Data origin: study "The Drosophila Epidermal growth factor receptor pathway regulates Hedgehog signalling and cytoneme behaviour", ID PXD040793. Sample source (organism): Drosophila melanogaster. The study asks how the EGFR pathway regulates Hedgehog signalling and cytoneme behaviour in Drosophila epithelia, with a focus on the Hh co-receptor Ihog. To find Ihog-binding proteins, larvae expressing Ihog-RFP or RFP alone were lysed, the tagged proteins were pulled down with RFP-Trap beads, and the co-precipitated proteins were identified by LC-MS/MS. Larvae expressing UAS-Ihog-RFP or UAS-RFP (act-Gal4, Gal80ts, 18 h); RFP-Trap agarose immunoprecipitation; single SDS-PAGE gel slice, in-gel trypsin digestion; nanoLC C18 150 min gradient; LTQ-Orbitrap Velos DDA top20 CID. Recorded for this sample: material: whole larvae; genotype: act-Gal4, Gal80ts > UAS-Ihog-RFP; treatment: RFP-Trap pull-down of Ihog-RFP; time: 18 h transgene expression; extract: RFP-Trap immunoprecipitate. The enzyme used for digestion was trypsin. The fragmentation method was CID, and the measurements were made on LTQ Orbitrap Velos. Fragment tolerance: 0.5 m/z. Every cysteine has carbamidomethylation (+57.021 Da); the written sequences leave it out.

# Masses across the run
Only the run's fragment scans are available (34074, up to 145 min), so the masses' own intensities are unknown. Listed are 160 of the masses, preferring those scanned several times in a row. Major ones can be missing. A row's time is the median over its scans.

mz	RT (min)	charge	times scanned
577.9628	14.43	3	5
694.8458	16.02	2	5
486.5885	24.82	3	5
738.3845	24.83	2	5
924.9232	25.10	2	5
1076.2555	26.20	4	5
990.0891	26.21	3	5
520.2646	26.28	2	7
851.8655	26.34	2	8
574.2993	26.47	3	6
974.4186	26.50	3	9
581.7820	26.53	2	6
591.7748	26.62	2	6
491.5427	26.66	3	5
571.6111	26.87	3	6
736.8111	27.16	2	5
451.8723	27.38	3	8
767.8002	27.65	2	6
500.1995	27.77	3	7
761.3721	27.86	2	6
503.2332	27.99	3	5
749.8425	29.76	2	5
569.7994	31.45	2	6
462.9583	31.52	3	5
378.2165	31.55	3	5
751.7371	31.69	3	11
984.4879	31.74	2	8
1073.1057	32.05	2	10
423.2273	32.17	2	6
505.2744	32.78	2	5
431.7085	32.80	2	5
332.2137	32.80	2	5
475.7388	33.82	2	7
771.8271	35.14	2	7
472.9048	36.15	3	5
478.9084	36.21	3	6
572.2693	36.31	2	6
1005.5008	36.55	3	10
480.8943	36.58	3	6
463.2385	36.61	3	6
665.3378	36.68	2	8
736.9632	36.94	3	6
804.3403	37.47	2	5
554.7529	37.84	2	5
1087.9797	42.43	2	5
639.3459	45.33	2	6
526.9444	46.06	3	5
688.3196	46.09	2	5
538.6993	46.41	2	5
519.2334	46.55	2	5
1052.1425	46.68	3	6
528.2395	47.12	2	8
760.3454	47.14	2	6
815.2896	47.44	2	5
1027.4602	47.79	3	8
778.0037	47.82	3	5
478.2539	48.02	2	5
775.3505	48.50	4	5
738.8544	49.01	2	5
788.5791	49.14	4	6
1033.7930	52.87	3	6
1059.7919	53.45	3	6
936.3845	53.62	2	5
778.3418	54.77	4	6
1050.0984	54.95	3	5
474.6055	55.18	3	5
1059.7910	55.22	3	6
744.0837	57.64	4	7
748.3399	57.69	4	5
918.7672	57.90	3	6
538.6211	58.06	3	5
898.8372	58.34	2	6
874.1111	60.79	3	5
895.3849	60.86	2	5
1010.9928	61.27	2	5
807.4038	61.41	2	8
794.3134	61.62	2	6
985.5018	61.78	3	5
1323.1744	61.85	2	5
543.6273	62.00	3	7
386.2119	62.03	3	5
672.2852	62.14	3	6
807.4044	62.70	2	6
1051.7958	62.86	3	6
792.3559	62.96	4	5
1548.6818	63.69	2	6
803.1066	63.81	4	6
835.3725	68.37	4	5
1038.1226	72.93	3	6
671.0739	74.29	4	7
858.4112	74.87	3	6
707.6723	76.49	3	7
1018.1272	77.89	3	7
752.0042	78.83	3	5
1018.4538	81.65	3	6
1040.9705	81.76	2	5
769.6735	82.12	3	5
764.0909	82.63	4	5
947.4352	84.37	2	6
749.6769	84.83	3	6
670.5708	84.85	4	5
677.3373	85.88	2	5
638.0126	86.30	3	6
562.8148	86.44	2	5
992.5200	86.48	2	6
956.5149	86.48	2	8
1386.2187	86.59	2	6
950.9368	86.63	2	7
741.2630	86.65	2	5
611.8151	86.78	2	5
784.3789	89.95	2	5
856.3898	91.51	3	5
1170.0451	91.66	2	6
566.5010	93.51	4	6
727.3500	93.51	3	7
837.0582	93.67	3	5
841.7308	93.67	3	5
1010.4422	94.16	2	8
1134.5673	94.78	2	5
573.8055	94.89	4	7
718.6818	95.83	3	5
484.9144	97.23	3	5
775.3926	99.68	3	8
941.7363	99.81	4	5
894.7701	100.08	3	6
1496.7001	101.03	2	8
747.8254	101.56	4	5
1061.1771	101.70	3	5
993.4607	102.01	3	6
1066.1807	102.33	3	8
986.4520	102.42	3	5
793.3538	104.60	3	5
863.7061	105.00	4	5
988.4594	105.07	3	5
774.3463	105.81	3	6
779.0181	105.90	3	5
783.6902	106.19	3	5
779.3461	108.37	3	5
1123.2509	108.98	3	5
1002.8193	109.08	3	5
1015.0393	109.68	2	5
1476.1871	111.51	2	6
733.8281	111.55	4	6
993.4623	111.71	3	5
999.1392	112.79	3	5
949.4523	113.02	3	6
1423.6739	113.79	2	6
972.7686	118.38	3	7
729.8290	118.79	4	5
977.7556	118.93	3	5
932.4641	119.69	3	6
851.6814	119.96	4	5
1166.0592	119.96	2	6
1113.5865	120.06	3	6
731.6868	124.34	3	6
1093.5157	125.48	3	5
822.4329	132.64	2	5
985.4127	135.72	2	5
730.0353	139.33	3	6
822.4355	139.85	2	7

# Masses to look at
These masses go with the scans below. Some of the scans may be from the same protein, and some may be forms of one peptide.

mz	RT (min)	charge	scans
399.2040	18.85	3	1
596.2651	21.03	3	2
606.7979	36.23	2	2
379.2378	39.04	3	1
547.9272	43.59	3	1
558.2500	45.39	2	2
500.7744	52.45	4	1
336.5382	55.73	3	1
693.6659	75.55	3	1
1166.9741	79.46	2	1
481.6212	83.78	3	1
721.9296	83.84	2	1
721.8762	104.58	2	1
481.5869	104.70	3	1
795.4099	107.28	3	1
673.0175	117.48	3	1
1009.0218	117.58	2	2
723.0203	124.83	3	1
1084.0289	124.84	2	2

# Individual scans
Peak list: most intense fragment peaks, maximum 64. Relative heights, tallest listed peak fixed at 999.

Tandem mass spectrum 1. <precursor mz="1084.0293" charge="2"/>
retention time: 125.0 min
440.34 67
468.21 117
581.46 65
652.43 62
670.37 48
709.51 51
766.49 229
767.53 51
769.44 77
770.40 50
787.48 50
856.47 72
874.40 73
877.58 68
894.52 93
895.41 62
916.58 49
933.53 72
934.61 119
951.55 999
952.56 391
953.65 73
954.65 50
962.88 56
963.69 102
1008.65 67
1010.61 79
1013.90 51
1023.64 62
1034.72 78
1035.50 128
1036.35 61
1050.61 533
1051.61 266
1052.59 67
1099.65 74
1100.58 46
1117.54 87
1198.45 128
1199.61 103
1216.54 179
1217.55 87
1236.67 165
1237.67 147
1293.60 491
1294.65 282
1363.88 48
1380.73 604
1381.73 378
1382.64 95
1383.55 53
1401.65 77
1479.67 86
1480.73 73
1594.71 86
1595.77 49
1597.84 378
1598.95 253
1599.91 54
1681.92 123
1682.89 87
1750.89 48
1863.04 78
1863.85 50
Peak assignments: 581.46 is y5, 652.43 is y6, 709.51 is y7, 766.49 is y8, 894.52 is y9, 951.55 is y10, 1050.61 is y11, 1236.67 is y12, 1293.60 is y13, 1380.73 is y14, 1479.67 is y15, 1594.71 is y16, 1681.92 is y17, 934.61 is y18 2+, 787.48 is b7, 874.40 is b8, 1117.54 is b10, 1216.54 is b11, 1401.65 is b13, 1863.04 is b18, 877.58 is y9-NH3, 933.53 is y10-H2O, 1010.61 is y20-H2O 2+, 468.21 is b4-H2O, 670.37 is b6-H2O, 769.44 is b7-H2O, 856.47 is b8-H2O, 1099.65 is b10-H2O, 1198.45 is b11-H2O, 767.53 is y8 iso1, 895.41 is y9 iso1, 952.56 is y10 iso1, 1051.61 is y11 iso1, 1100.58 is b10-H2O iso1, 1199.61 is b11-H2O iso1, 1217.55 is b11 iso1, 1237.67 is y12 iso1, 1294.65 is y13 iso1, 1381.73 is y14 iso1, 1480.73 is y15 iso1, 1595.77 is y16 iso1, 1682.89 is y17 iso1, 1863.85 is b18 iso1
Peptide: ELGWSDVSGWVGQGGAYLGTK (prob. 99%)
Source protein: ATP-dependent 6-phosphofructokinase (Pfk, P52034)

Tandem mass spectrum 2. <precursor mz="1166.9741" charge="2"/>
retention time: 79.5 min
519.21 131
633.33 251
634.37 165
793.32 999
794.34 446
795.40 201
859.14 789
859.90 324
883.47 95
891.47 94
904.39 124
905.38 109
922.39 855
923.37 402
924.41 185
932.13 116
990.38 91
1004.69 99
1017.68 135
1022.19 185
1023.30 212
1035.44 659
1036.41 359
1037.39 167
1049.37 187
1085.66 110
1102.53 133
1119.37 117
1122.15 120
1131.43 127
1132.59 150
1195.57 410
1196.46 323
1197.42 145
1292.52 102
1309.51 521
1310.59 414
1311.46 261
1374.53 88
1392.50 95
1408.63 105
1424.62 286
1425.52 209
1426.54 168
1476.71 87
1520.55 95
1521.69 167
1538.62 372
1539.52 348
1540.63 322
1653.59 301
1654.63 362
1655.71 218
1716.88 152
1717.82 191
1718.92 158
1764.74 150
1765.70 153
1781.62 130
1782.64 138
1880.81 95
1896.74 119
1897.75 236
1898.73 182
Peak assignments: 519.21 is y4, 794.34 is y6, 923.37 is y7, 1196.46 is y9, 1425.52 is y11, 1654.63 is y13, 1897.75 is y15, 1049.37 is y17 2+, 793.32 is b7, 1538.62 is b13, 1292.52 is y10-H2O, 1408.63 is y11-NH3, 1764.74 is y14-H2O, 1119.37 is b10-NH3, 1392.50 is b12-NH3, 1520.55 is b13-H2O, 1521.69 is y12-H2O or b13-NH3, 795.40 is y6 iso1, 924.41 is y7 iso1, 1197.42 is y9 iso1, 1426.54 is y11 iso1, 1655.71 is y13 iso1, 1898.73 is y15 iso1
Peptide: FSTVDQDNDNCLECN[+0.9840]CALR with an M+1 precursor (prob. 60%); else FSTVDQ[+0.9840]DNDNCLECNCALR with an M+1 precursor (prob. 25%)
Source protein: Uncharacterized protein, isoform E (AAF47782, B7Z0B2)

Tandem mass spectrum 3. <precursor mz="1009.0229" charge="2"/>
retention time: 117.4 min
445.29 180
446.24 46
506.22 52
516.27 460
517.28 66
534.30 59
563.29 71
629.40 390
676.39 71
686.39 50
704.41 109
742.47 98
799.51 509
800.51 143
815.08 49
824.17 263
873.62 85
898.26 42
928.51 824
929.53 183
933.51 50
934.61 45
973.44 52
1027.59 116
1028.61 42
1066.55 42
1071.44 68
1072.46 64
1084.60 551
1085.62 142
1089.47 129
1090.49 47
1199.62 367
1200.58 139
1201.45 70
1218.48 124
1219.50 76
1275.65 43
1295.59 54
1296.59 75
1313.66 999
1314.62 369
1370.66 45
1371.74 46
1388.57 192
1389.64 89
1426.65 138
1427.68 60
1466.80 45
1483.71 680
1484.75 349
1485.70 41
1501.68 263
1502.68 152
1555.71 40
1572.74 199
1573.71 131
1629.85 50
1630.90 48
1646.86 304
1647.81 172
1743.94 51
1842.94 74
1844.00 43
Peak assignments: 445.29 is y4, 516.27 is y5, 629.40 is y6, 742.47 is y7, 799.51 is y8, 928.51 is y9, 1027.59 is y10, 1084.60 is y11, 1199.62 is y12, 1313.66 is y13, 1426.65 is y14, 1483.71 is y15, 1646.86 is y16, 824.17 is y16 2+, 873.62 is y17 2+, 534.30 is b5, 704.41 is b7, 933.51 is b9, 1089.47 is b11, 1218.48 is b12, 1275.65 is b13, 1388.57 is b14, 1501.68 is b15, 1572.74 is b16, 1743.94 is b18, 1842.94 is b19, 1066.55 is y11-H2O, 1295.59 is y13-H2O, 1296.59 is y13-NH3, 1466.80 is y15-NH3, 815.08 is y16-H2O 2+, 686.39 is b7-H2O, 973.44 is b10-NH3, 1071.44 is b11-H2O, 1370.66 is b14-H2O, 1371.74 is b14-NH3, 1555.71 is b16-NH3, 506.22 is a5, 563.29 is a6, 676.39 is a7, 446.24 is y4 iso1, 517.28 is y5 iso1, 800.51 is y8 iso1, 929.53 is y9 iso1, 1028.61 is y10 iso1, 1085.62 is y11 iso1, 1090.49 is b11 iso1, 1219.50 is b12 iso1, 1314.62 is y13 iso1, 1389.64 is b14 iso1, 1427.68 is y14 iso1, 1484.75 is y15 iso1, 1502.68 is b15 iso1, 1573.71 is b16 iso1, 1647.81 is y16 iso1, 1844.00 is b19 iso1
Peptide: GDVVYGINDGVEGLIAGNVR (prob. 99%)
Source protein: ATP-dependent 6-phosphofructokinase (Pfk, P52034)

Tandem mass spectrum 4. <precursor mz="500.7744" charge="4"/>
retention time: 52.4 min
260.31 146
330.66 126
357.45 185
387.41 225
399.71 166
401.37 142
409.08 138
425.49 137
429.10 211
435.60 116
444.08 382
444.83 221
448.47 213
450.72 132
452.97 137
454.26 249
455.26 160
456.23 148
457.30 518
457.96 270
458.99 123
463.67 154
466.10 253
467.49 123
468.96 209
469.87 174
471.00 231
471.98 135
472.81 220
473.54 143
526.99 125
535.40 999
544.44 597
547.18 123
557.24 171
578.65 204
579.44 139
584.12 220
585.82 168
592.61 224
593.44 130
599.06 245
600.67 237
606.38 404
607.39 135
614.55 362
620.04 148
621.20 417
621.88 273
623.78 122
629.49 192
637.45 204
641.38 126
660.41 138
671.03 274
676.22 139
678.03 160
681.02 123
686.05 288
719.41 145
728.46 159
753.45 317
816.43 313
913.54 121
Peak assignments: 606.38 is y5, 719.41 is y6, 816.43 is y7, 913.54 is y8, 457.30 is y8 2+, 557.24 is y10 2+, 614.55 is y11 2+, 671.03 is y12 2+, 547.18 is b5, 660.41 is b6, 387.41 is b7 2+, 444.08 is b8 2+, 544.44 is b10 2+, 641.38 is b12 2+, 535.40 is b10-H2O 2+, 607.39 is y5 iso1
Peptide: SNHAHILNISPPLSM[+15.9949]KPK (prob. 98%)
Source protein: Hydroxysteroid dehydrogenase-like protein 2 (Hsdl2, Q9VB10)

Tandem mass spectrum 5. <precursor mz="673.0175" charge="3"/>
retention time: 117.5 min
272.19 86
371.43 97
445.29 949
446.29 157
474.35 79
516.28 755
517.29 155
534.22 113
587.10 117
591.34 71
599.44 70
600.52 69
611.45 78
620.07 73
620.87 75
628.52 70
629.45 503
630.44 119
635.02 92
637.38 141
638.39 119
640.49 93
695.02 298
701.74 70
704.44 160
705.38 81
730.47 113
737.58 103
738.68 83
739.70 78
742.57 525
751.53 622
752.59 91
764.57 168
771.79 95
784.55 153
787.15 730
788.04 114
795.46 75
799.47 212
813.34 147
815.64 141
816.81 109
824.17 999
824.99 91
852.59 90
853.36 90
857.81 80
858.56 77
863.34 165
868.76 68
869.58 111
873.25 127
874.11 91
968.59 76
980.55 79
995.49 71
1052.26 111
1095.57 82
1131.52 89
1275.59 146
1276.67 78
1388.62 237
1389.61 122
The same neutral mass as scan 3, in a different charge state and at about the same time. The peaks in common include that scan's b7, b13, b14, y4, y5, y6, y8 and y16 2+.
Peak assignments: 445.29 is y4, 516.28 is y5, 629.45 is y6, 799.47 is y8, 824.17 is y16 2+, 980.55 is y19 2+, 272.19 is b3, 534.22 is b5, 591.34 is b6, 704.44 is b7, 1275.59 is b13, 1388.62 is b14, 695.02 is b14 2+, 751.53 is b15 2+, 787.15 is b16 2+, 611.45 is y6-H2O, 742.57 is y7 or y15 2+, 815.64 is b17 2+ or y16-NH3 2+, 446.29 is y4 iso1, 517.29 is y5 iso1, 630.44 is y6 iso1, 705.38 is b7 iso1, 1276.67 is b13 iso1, 1389.61 is b14 iso1
Peptide: GDVVYGINDGVEGLIAGNVR (prob. 99%)
Source protein: ATP-dependent 6-phosphofructokinase (Pfk, P52034)

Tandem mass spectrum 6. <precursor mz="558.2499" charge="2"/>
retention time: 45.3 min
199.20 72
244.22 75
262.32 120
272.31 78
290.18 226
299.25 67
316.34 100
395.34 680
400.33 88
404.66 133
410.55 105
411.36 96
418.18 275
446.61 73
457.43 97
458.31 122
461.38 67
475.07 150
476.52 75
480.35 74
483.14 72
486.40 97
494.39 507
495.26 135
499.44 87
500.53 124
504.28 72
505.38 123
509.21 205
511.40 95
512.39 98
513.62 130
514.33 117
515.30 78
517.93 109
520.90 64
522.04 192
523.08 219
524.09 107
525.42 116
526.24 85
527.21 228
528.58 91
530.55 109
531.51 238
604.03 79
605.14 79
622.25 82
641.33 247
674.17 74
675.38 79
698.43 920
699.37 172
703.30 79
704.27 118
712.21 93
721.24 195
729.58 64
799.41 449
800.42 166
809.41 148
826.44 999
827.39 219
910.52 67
Peak assignments: 395.34 is y3, 494.39 is y4, 641.33 is y5, 698.43 is y6, 826.44 is y7, 290.18 is b2, 418.18 is b3, 475.07 is b4, 622.25 is b5, 721.24 is b6, 809.41 is y7-NH3, 272.31 is b2-H2O, 605.14 is b5-NH3, 703.30 is b6-H2O, 704.27 is b6-NH3, 495.26 is y4 iso1, 699.37 is y6 iso1, 827.39 is y7 iso1
Peptide: CEQGFVGYR (prob. 99%)
Source protein: Protein singed (sn, Q24524)

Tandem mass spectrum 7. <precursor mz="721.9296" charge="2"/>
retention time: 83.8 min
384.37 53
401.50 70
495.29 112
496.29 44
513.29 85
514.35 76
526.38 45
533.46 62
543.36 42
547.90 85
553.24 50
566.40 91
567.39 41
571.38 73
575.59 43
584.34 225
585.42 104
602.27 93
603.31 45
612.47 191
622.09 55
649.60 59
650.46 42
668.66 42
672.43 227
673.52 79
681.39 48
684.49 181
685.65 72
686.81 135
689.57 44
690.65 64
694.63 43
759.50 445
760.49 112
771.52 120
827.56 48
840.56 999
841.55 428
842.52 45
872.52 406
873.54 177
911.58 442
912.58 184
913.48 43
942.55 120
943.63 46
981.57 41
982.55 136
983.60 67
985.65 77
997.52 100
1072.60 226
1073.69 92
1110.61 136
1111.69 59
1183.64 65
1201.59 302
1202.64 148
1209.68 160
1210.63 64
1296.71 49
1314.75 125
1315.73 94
Peak assignments: 672.43 is y6, 759.50 is y7, 872.52 is y8, 985.65 is y9, 1072.60 is y10, 1201.59 is y11, 1314.75 is y12, 571.38 is b5, 684.49 is b6, 771.52 is b7, 997.52 is b9, 1110.61 is b10, 1209.68 is b11, 1183.64 is y11-H2O, 553.24 is b5-H2O, 543.36 is a5, 840.56 is a8, 673.52 is y6 iso1, 685.65 is b6 iso1, 760.49 is y7 iso1, 873.54 is y8 iso1, 1073.69 is y10 iso1, 1111.69 is b10 iso1, 1202.64 is y11 iso1, 1210.63 is b11 iso1, 1315.73 is y12 iso1
Peptide: KIESLLSPEIVSK (prob. 99%)
Source protein: Hydroxysteroid dehydrogenase-like protein 2 (Hsdl2, Q9VB10)

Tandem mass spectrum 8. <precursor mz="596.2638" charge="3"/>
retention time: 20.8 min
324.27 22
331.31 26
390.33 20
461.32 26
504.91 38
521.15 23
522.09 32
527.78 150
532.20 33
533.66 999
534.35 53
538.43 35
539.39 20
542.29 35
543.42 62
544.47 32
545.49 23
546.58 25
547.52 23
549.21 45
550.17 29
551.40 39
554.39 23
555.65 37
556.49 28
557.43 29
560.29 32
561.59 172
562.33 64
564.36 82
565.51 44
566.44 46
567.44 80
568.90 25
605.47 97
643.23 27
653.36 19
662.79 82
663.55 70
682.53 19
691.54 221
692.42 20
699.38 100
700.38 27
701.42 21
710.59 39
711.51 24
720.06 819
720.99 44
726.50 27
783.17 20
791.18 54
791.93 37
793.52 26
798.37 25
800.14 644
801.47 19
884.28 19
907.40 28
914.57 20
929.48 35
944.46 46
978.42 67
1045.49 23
Peak assignments: 699.38 is y6, 798.37 is y7, 504.91 is y9 2+, 605.47 is y12 2+, 662.79 is y13 2+, 691.54 is y14 2+, 720.06 is y15 2+, 800.14 is y16 2+, 567.44 is y17 3+, 527.78 is y16-H2O 3+, 533.66 is y10 2+ or y16 3+, 561.59 is y11 2+ or y17-H2O 3+, 700.38 is y6 iso1
Peptide: STCGGDSGGPLVTHDGNR (prob. 99%)
Source protein: Serine protease 1 (Jon99Cii, C0HKF7)

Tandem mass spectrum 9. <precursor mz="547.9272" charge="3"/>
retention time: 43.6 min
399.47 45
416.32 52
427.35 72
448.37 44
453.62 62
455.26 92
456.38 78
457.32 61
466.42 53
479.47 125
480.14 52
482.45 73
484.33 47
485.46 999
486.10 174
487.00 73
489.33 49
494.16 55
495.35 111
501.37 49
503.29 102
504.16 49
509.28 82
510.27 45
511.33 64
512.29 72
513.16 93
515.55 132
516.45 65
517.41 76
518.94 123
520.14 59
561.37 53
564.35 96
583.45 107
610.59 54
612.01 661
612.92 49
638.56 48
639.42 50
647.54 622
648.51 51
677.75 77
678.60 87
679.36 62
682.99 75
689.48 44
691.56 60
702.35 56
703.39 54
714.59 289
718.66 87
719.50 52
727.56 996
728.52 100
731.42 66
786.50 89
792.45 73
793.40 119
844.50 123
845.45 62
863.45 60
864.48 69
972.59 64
Peak assignments: 427.35 is y3, 639.42 is y5, 583.45 is y11 2+, 612.01 is y12 2+, 647.54 is y13 2+, 727.56 is y14 2+, 485.46 is y14 3+, 518.94 is y15 3+, 793.40 is b9
Peptide: STCAGDSGGPLVLHDR (prob. 99%)
Source protein: a variant or close relative of Serine protease 1 (Jon99Cii, C0HKF7)

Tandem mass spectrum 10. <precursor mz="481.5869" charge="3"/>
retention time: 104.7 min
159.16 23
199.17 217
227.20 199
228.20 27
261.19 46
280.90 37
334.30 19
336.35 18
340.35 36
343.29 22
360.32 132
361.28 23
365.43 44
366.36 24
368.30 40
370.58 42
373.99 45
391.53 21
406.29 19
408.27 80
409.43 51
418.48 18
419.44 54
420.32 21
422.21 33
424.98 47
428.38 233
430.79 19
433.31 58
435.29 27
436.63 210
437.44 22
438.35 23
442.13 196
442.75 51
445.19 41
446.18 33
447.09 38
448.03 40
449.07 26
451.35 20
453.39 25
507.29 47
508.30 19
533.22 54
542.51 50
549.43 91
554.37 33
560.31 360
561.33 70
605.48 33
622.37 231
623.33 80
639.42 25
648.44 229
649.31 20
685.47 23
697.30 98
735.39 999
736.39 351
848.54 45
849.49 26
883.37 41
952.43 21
Peak assignments: 261.19 is y2, 360.32 is y3, 560.31 is y5, 554.37 is y9 2+, 199.17 is b2, 435.29 is b4, 697.30 is b6, 883.37 is b7, 442.13 is b7 2+ or y11-H2O 3+, 159.16 is imm. W, 361.28 is y3 iso1, 561.33 is y5 iso1
Peptide: TPHVDFWSLVNK (prob. 99%)
Source protein: Serine protease 1 (Jon99Cii, C0HKF7)

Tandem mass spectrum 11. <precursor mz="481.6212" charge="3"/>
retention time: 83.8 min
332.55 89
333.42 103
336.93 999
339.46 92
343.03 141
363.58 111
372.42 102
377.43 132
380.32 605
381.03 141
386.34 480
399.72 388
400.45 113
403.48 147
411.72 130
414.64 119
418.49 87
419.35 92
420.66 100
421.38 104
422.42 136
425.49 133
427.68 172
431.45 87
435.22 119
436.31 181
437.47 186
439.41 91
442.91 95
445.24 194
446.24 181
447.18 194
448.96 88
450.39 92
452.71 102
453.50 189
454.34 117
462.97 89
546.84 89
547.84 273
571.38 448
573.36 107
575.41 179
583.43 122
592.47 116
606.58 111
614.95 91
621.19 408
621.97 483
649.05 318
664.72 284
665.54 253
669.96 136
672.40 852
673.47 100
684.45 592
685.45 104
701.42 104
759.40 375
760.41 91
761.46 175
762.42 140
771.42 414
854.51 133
The same neutral mass as scan 7, at another charge and at about the same time. The peaks in common include scan 7's b5, b6, b7, y6 and y7.
Peak assignments: 575.41 is y5, 672.40 is y6, 336.93 is y6 2+, 759.40 is y7, 380.32 is y7 2+, 571.38 is b5, 684.45 is b6, 771.42 is b7, 386.34 is b7 2+, 649.05 is b12 2+, 673.47 is y6 iso1, 685.45 is b6 iso1, 760.41 is y7 iso1
Peptide: KIESLLSPEIVSK (prob. 99%)
Source protein: Hydroxysteroid dehydrogenase-like protein 2 (Hsdl2, Q9VB10)

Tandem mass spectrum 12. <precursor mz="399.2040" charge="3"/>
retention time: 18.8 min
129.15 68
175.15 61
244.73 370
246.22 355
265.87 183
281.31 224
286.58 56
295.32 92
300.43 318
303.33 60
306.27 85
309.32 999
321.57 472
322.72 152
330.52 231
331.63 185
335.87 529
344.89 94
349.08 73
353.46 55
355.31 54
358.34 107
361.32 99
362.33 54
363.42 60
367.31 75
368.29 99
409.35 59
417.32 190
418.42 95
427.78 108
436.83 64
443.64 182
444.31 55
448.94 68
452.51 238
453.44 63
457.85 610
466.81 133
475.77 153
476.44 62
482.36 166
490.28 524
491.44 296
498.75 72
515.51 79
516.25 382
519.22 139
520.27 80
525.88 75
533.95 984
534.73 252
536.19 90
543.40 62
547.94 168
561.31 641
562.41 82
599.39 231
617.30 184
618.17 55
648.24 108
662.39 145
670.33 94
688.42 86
Peak assignments: 246.22 is y2, 361.32 is y3, 490.28 is y4, 561.31 is y5, 281.31 is y5 2+, 662.39 is y6, 436.83 is y8 2+, 533.95 is y10 2+, 475.77 is b9 2+, 129.15 is y1-H2O, 617.30 is b6-H2O, 309.32 is b6-H2O 2+, 688.42 is b7-H2O, 344.89 is b7-H2O 2+, 466.81 is b9-H2O 2+, 516.25 is b10-H2O 2+ or b5-H2O, 562.41 is y5 iso1, 618.17 is b6-H2O iso1
Peptide: EGHPITAEDVK (prob. 99%)
Source protein: ATP-dependent 6-phosphofructokinase (Pfk, P52034)

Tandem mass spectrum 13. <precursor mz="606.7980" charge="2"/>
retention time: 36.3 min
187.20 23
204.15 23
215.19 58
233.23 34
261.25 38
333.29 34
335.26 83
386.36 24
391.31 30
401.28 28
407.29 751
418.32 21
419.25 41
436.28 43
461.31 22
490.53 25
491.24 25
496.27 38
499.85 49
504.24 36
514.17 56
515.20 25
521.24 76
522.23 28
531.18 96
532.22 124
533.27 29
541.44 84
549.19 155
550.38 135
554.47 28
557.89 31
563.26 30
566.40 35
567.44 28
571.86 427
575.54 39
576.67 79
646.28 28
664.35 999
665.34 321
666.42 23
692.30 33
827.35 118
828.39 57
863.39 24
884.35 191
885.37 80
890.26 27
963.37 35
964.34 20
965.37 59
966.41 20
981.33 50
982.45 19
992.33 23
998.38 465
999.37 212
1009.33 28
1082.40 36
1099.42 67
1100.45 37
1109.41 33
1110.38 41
Peak assignments: 204.15 is y2, 496.27 is y4, 664.35 is y6, 827.35 is y7, 884.35 is y8, 998.38 is y9, 1099.42 is y10, 215.19 is b2, 549.19 is b5, 1009.33 is b9, 1082.40 is y10-NH3, 541.44 is y10-H2O 2+, 531.18 is b5-H2O, 532.22 is b5-NH3, 863.39 is b8-NH3, 992.33 is b9-NH3, 521.24 is a5, 533.27 is b5-NH3 iso1, 665.34 is y6 iso1, 828.39 is y7 iso1, 885.37 is y8 iso1, 999.37 is y9 iso1, 1100.45 is y10 iso1
Peptide: ITNGYPAYEGK (prob. 99%)
Source protein: Serine protease 1 (Jon99Cii, C0HKF7)

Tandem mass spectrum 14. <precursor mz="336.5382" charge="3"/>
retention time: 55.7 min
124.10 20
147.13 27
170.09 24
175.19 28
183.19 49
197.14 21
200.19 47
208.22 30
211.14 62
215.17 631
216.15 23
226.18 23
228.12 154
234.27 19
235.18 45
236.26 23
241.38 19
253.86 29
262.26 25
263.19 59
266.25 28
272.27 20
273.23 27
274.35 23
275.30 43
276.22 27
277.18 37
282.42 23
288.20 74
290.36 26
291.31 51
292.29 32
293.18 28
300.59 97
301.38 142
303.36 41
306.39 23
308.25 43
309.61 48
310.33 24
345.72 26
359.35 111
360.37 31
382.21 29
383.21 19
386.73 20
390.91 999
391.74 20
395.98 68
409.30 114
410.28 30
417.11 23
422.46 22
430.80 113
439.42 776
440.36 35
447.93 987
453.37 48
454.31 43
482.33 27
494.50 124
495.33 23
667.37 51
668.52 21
Peak assignments: 147.13 is y1, 667.37 is y6, 390.91 is y7 2+, 447.93 is y8 2+, 228.12 is b2 or b4 2+, 668.52 is y6 iso1
Peptide: LNLNVHGLK (prob. 99%)
Source protein: Dehydrogenase/reductase 4 (Dhrs4, Q9VRJ4)

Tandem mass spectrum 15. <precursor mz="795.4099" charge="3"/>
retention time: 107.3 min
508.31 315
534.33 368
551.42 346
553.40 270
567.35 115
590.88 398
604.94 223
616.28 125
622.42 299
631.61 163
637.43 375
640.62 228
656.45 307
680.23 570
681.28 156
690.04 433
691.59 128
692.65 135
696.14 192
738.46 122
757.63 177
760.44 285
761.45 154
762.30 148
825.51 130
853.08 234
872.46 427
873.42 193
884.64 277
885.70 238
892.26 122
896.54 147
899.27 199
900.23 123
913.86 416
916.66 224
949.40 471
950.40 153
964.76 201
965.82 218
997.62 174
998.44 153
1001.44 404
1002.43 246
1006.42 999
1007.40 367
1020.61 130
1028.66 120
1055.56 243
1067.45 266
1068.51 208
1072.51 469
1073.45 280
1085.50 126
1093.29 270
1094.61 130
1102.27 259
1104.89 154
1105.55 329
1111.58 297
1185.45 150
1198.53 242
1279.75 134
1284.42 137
Peak assignments: 680.23 is y5, 892.26 is y7, 949.40 is y8, 1006.42 is y9, 1105.55 is y10, 637.43 is y12 2+, 916.66 is y18 2+, 553.40 is b5, 825.51 is b8, 896.54 is b9, 1111.58 is b11, 604.94 is b12 2+, 1279.75 is b13, 640.62 is b13 2+, 690.04 is b14 2+, 853.08 is b18 2+, 622.42 is b6-H2O, 997.62 is b10 or b20 2+, 681.28 is y5 iso1, 950.40 is y8 iso1, 1007.40 is y9 iso1
Peptide: LNILVSNAATNPAVGGVLECDEK (prob. 99%)
Source protein: Dehydrogenase/reductase 4 (Dhrs4, Q9VRJ4)

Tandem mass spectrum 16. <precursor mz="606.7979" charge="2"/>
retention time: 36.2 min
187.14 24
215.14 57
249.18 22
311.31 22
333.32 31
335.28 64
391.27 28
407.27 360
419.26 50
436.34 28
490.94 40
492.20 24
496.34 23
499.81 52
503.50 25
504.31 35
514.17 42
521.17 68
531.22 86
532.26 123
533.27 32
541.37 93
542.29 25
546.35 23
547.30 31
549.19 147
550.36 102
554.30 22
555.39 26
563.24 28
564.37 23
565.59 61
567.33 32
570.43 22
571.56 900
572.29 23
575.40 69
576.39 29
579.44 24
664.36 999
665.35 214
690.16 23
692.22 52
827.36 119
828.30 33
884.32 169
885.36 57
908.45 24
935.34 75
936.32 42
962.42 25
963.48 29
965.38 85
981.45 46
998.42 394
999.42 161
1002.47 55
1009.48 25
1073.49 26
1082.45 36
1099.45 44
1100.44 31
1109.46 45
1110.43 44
The same precursor as scan 13 and at about the same time. Shared peaks include scan 13's b5, b9, y4, y6, y7, y8, y9 and y10.
Peak assignments: 496.34 is y4, 567.33 is y5, 664.36 is y6, 827.36 is y7, 884.32 is y8, 998.42 is y9, 1099.45 is y10, 215.14 is b2, 549.19 is b5, 1009.48 is b9, 1082.45 is y10-NH3, 541.37 is y10-H2O 2+, 531.22 is b5-H2O, 532.26 is b5-NH3, 533.27 is b5-NH3 iso1, 665.35 is y6 iso1, 828.30 is y7 iso1, 885.36 is y8 iso1, 999.42 is y9 iso1, 1100.44 is y10 iso1
Peptide: ITNGYPAYEGK (prob. 99%)
Source protein: Serine protease 1 (Jon99Cii, C0HKF7)

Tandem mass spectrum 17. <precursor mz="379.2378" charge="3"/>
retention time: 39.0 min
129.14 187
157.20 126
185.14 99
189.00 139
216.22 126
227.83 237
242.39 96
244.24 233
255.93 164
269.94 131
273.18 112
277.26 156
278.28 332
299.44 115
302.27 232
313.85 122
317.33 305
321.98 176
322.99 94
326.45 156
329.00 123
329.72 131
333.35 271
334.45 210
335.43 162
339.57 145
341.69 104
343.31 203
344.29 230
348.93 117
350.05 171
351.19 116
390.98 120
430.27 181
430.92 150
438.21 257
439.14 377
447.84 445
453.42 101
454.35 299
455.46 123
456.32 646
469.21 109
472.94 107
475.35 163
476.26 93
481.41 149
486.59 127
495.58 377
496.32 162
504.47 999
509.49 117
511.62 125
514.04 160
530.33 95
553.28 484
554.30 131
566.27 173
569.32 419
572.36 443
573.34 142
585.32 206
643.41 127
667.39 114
Compared with scan 14, this peptide measures about 128.10 Da heavier. The peaks in common include scan 14's y6, y7 2+ and y8 2+.
Peak assignments: 317.33 is y3, 454.35 is y4, 553.28 is y5, 277.26 is y5 2+, 667.39 is y6, 390.98 is y7 2+, 447.84 is y8 2+, 504.47 is y9 2+, 439.14 is b8 2+, 495.58 is b9 2+, 242.39 is b2 or y2-H2O, 455.46 is y4 iso1, 554.30 is y5 iso1
Peptide: KLNLNVHGLK (prob. 99%)
Source protein: Dehydrogenase/reductase 4 (Dhrs4, Q9VRJ4)

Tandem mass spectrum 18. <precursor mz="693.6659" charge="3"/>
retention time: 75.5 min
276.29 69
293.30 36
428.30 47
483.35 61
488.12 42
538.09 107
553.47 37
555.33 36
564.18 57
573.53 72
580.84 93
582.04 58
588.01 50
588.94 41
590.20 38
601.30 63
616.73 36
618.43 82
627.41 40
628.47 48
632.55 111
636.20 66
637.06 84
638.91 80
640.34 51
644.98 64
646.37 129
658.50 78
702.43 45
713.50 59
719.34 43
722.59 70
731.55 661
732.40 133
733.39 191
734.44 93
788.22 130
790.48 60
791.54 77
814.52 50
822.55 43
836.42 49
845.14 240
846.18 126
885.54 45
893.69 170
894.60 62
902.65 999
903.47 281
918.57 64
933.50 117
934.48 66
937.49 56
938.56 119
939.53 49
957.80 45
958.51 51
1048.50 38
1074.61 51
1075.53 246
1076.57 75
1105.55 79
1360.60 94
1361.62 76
Peak assignments: 483.35 is y5, 646.37 is y6, 733.39 is y7, 933.50 is y9, 1048.50 is y10, 1105.55 is y11, 553.47 is y11 2+, 632.55 is y13 2+, 1360.60 is y14, 731.55 is y15 2+, 788.22 is y16 2+, 845.14 is y17 2+, 902.65 is y18 2+, 276.29 is b2, 618.43 is b5, 719.34 is b6, 601.30 is b5-NH3, 702.43 is b6-NH3, 734.44 is y7 iso1, 934.48 is y9 iso1, 1361.62 is y14 iso1
Peptide: FQDNLTPSAGDSLSYHAGAK (prob. 99%)
Source protein: Uncharacterized protein, isoform E (AAF47782, B7Z0B2)

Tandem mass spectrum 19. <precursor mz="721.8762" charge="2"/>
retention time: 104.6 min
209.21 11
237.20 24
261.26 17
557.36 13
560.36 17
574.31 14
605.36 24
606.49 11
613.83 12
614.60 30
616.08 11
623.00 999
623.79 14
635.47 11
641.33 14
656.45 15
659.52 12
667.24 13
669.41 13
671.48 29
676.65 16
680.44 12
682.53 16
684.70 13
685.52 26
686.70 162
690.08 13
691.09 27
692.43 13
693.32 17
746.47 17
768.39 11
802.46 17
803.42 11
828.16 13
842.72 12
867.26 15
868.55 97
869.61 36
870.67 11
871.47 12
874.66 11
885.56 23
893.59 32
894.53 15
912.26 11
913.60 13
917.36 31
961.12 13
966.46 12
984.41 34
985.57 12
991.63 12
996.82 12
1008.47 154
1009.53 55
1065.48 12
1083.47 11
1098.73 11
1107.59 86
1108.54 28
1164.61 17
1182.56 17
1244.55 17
Peak assignments: 893.59 is y7, 1008.47 is y8, 1107.59 is y9, 623.00 is y10 2+, 671.48 is y11 2+, 894.53 is y7 iso1, 1009.53 is y8 iso1, 1108.54 is y9 iso1
Peptide: TPHVDFWSLVNK (prob. 99%)
Source protein: Serine protease 1 (Jon99Cii, C0HKF7)

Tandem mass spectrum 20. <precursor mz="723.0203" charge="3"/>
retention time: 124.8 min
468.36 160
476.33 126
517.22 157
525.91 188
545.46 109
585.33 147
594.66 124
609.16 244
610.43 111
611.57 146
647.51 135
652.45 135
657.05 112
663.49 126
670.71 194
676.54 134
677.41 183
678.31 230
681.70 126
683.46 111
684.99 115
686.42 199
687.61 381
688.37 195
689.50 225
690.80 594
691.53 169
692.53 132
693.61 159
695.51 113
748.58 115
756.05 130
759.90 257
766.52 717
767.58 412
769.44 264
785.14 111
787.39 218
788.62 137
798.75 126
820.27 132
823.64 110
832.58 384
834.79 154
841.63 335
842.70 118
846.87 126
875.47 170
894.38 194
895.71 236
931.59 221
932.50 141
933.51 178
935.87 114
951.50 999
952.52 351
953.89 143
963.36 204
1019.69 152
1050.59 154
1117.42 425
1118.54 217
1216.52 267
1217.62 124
The same neutral mass as scan 1, at another charge and at about the same time. The peaks in common include that scan's b7, b10, b11, y6, y8, y9, y10 and y11.
Peak assignments: 652.45 is y6, 766.52 is y8, 894.38 is y9, 951.50 is y10, 476.33 is y10 2+, 1050.59 is y11, 525.91 is y11 2+, 647.51 is y13 2+, 690.80 is y14 2+, 841.63 is y17 2+, 1019.69 is y20 2+, 787.39 is b7, 1117.42 is b10, 1216.52 is b11, 875.47 is b17 2+, 832.58 is y17-H2O 2+, 769.44 is b7-H2O, 767.58 is y8 iso1, 952.52 is y10 iso1, 1118.54 is b10 iso1, 1217.62 is b11 iso1
Peptide: ELGWSDVSGWVGQGGAYLGTK (prob. 99%)
Source protein: ATP-dependent 6-phosphofructokinase (Pfk, P52034)

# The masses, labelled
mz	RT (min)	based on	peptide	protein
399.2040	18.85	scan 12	EGHPITAEDVK	Pfk
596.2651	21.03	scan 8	STCGGDSGGPLVTHDGNR	Jon99Cii
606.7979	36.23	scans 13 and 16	ITNGYPAYEGK	Jon99Cii
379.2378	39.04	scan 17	KLNLNVHGLK	Dhrs4
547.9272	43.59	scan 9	STCAGDSGGPLVLHDR	a variant or close relative of Jon99Cii
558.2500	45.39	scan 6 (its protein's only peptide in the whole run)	CEQGFVGYR	sn (rests on one peptide)
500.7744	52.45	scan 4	SNHAHILNISPPLSM[+15.9949]KPK	Hsdl2
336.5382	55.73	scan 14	LNLNVHGLK	Dhrs4
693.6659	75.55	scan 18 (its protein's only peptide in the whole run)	FQDNLTPSAGDSLSYHAGAK	Uncharacterized protein, isoform E (B7Z0B2) (rests on one peptide)
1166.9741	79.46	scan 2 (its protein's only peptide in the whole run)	FSTVDQDNDNCLECN[+0.9840]CALR with an M+1 precursor (uncertain)	Uncharacterized protein, isoform E (B7Z0B2) (rests on one peptide)
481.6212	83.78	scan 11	KIESLLSPEIVSK	Hsdl2
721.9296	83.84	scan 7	KIESLLSPEIVSK	Hsdl2
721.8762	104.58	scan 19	TPHVDFWSLVNK	Jon99Cii
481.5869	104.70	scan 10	TPHVDFWSLVNK	Jon99Cii
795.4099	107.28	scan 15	LNILVSNAATNPAVGGVLECDEK	Dhrs4
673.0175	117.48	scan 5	GDVVYGINDGVEGLIAGNVR	Pfk
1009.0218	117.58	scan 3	GDVVYGINDGVEGLIAGNVR	Pfk
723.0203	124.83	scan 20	ELGWSDVSGWVGQGGAYLGTK	Pfk
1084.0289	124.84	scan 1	ELGWSDVSGWVGQGGAYLGTK	Pfk

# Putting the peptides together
- Scans 1, 3, 5, 12 and 20: 3 peptides of ATP-dependent 6-phosphofructokinase (Pfk, P52034). These scans cover residues 272-282 and 439-479 of its 788 residues.
- Scans 2 and 18: 2 peptides of Uncharacterized protein, isoform E (AAF47782, B7Z0B2). These scans cover residues 387-425 of its 485 residues.
- Scans 4, 7 and 11: 2 peptides of Hydroxysteroid dehydrogenase-like protein 2 (Hsdl2, Q9VB10). These scans cover residues 142-159 and 310-322 of its 412 residues.
- Scans 8, 9, 10, 13, 16 and 19: 4 peptides of Serine protease 1 (Jon99Cii, C0HKF7) or of its close relatives.
- Scans 14, 15 and 17: 3 peptides of Dehydrogenase/reductase 4 (Dhrs4, Q9VRJ4). These scans cover residues 117-126 and 149-171 of its 317 residues.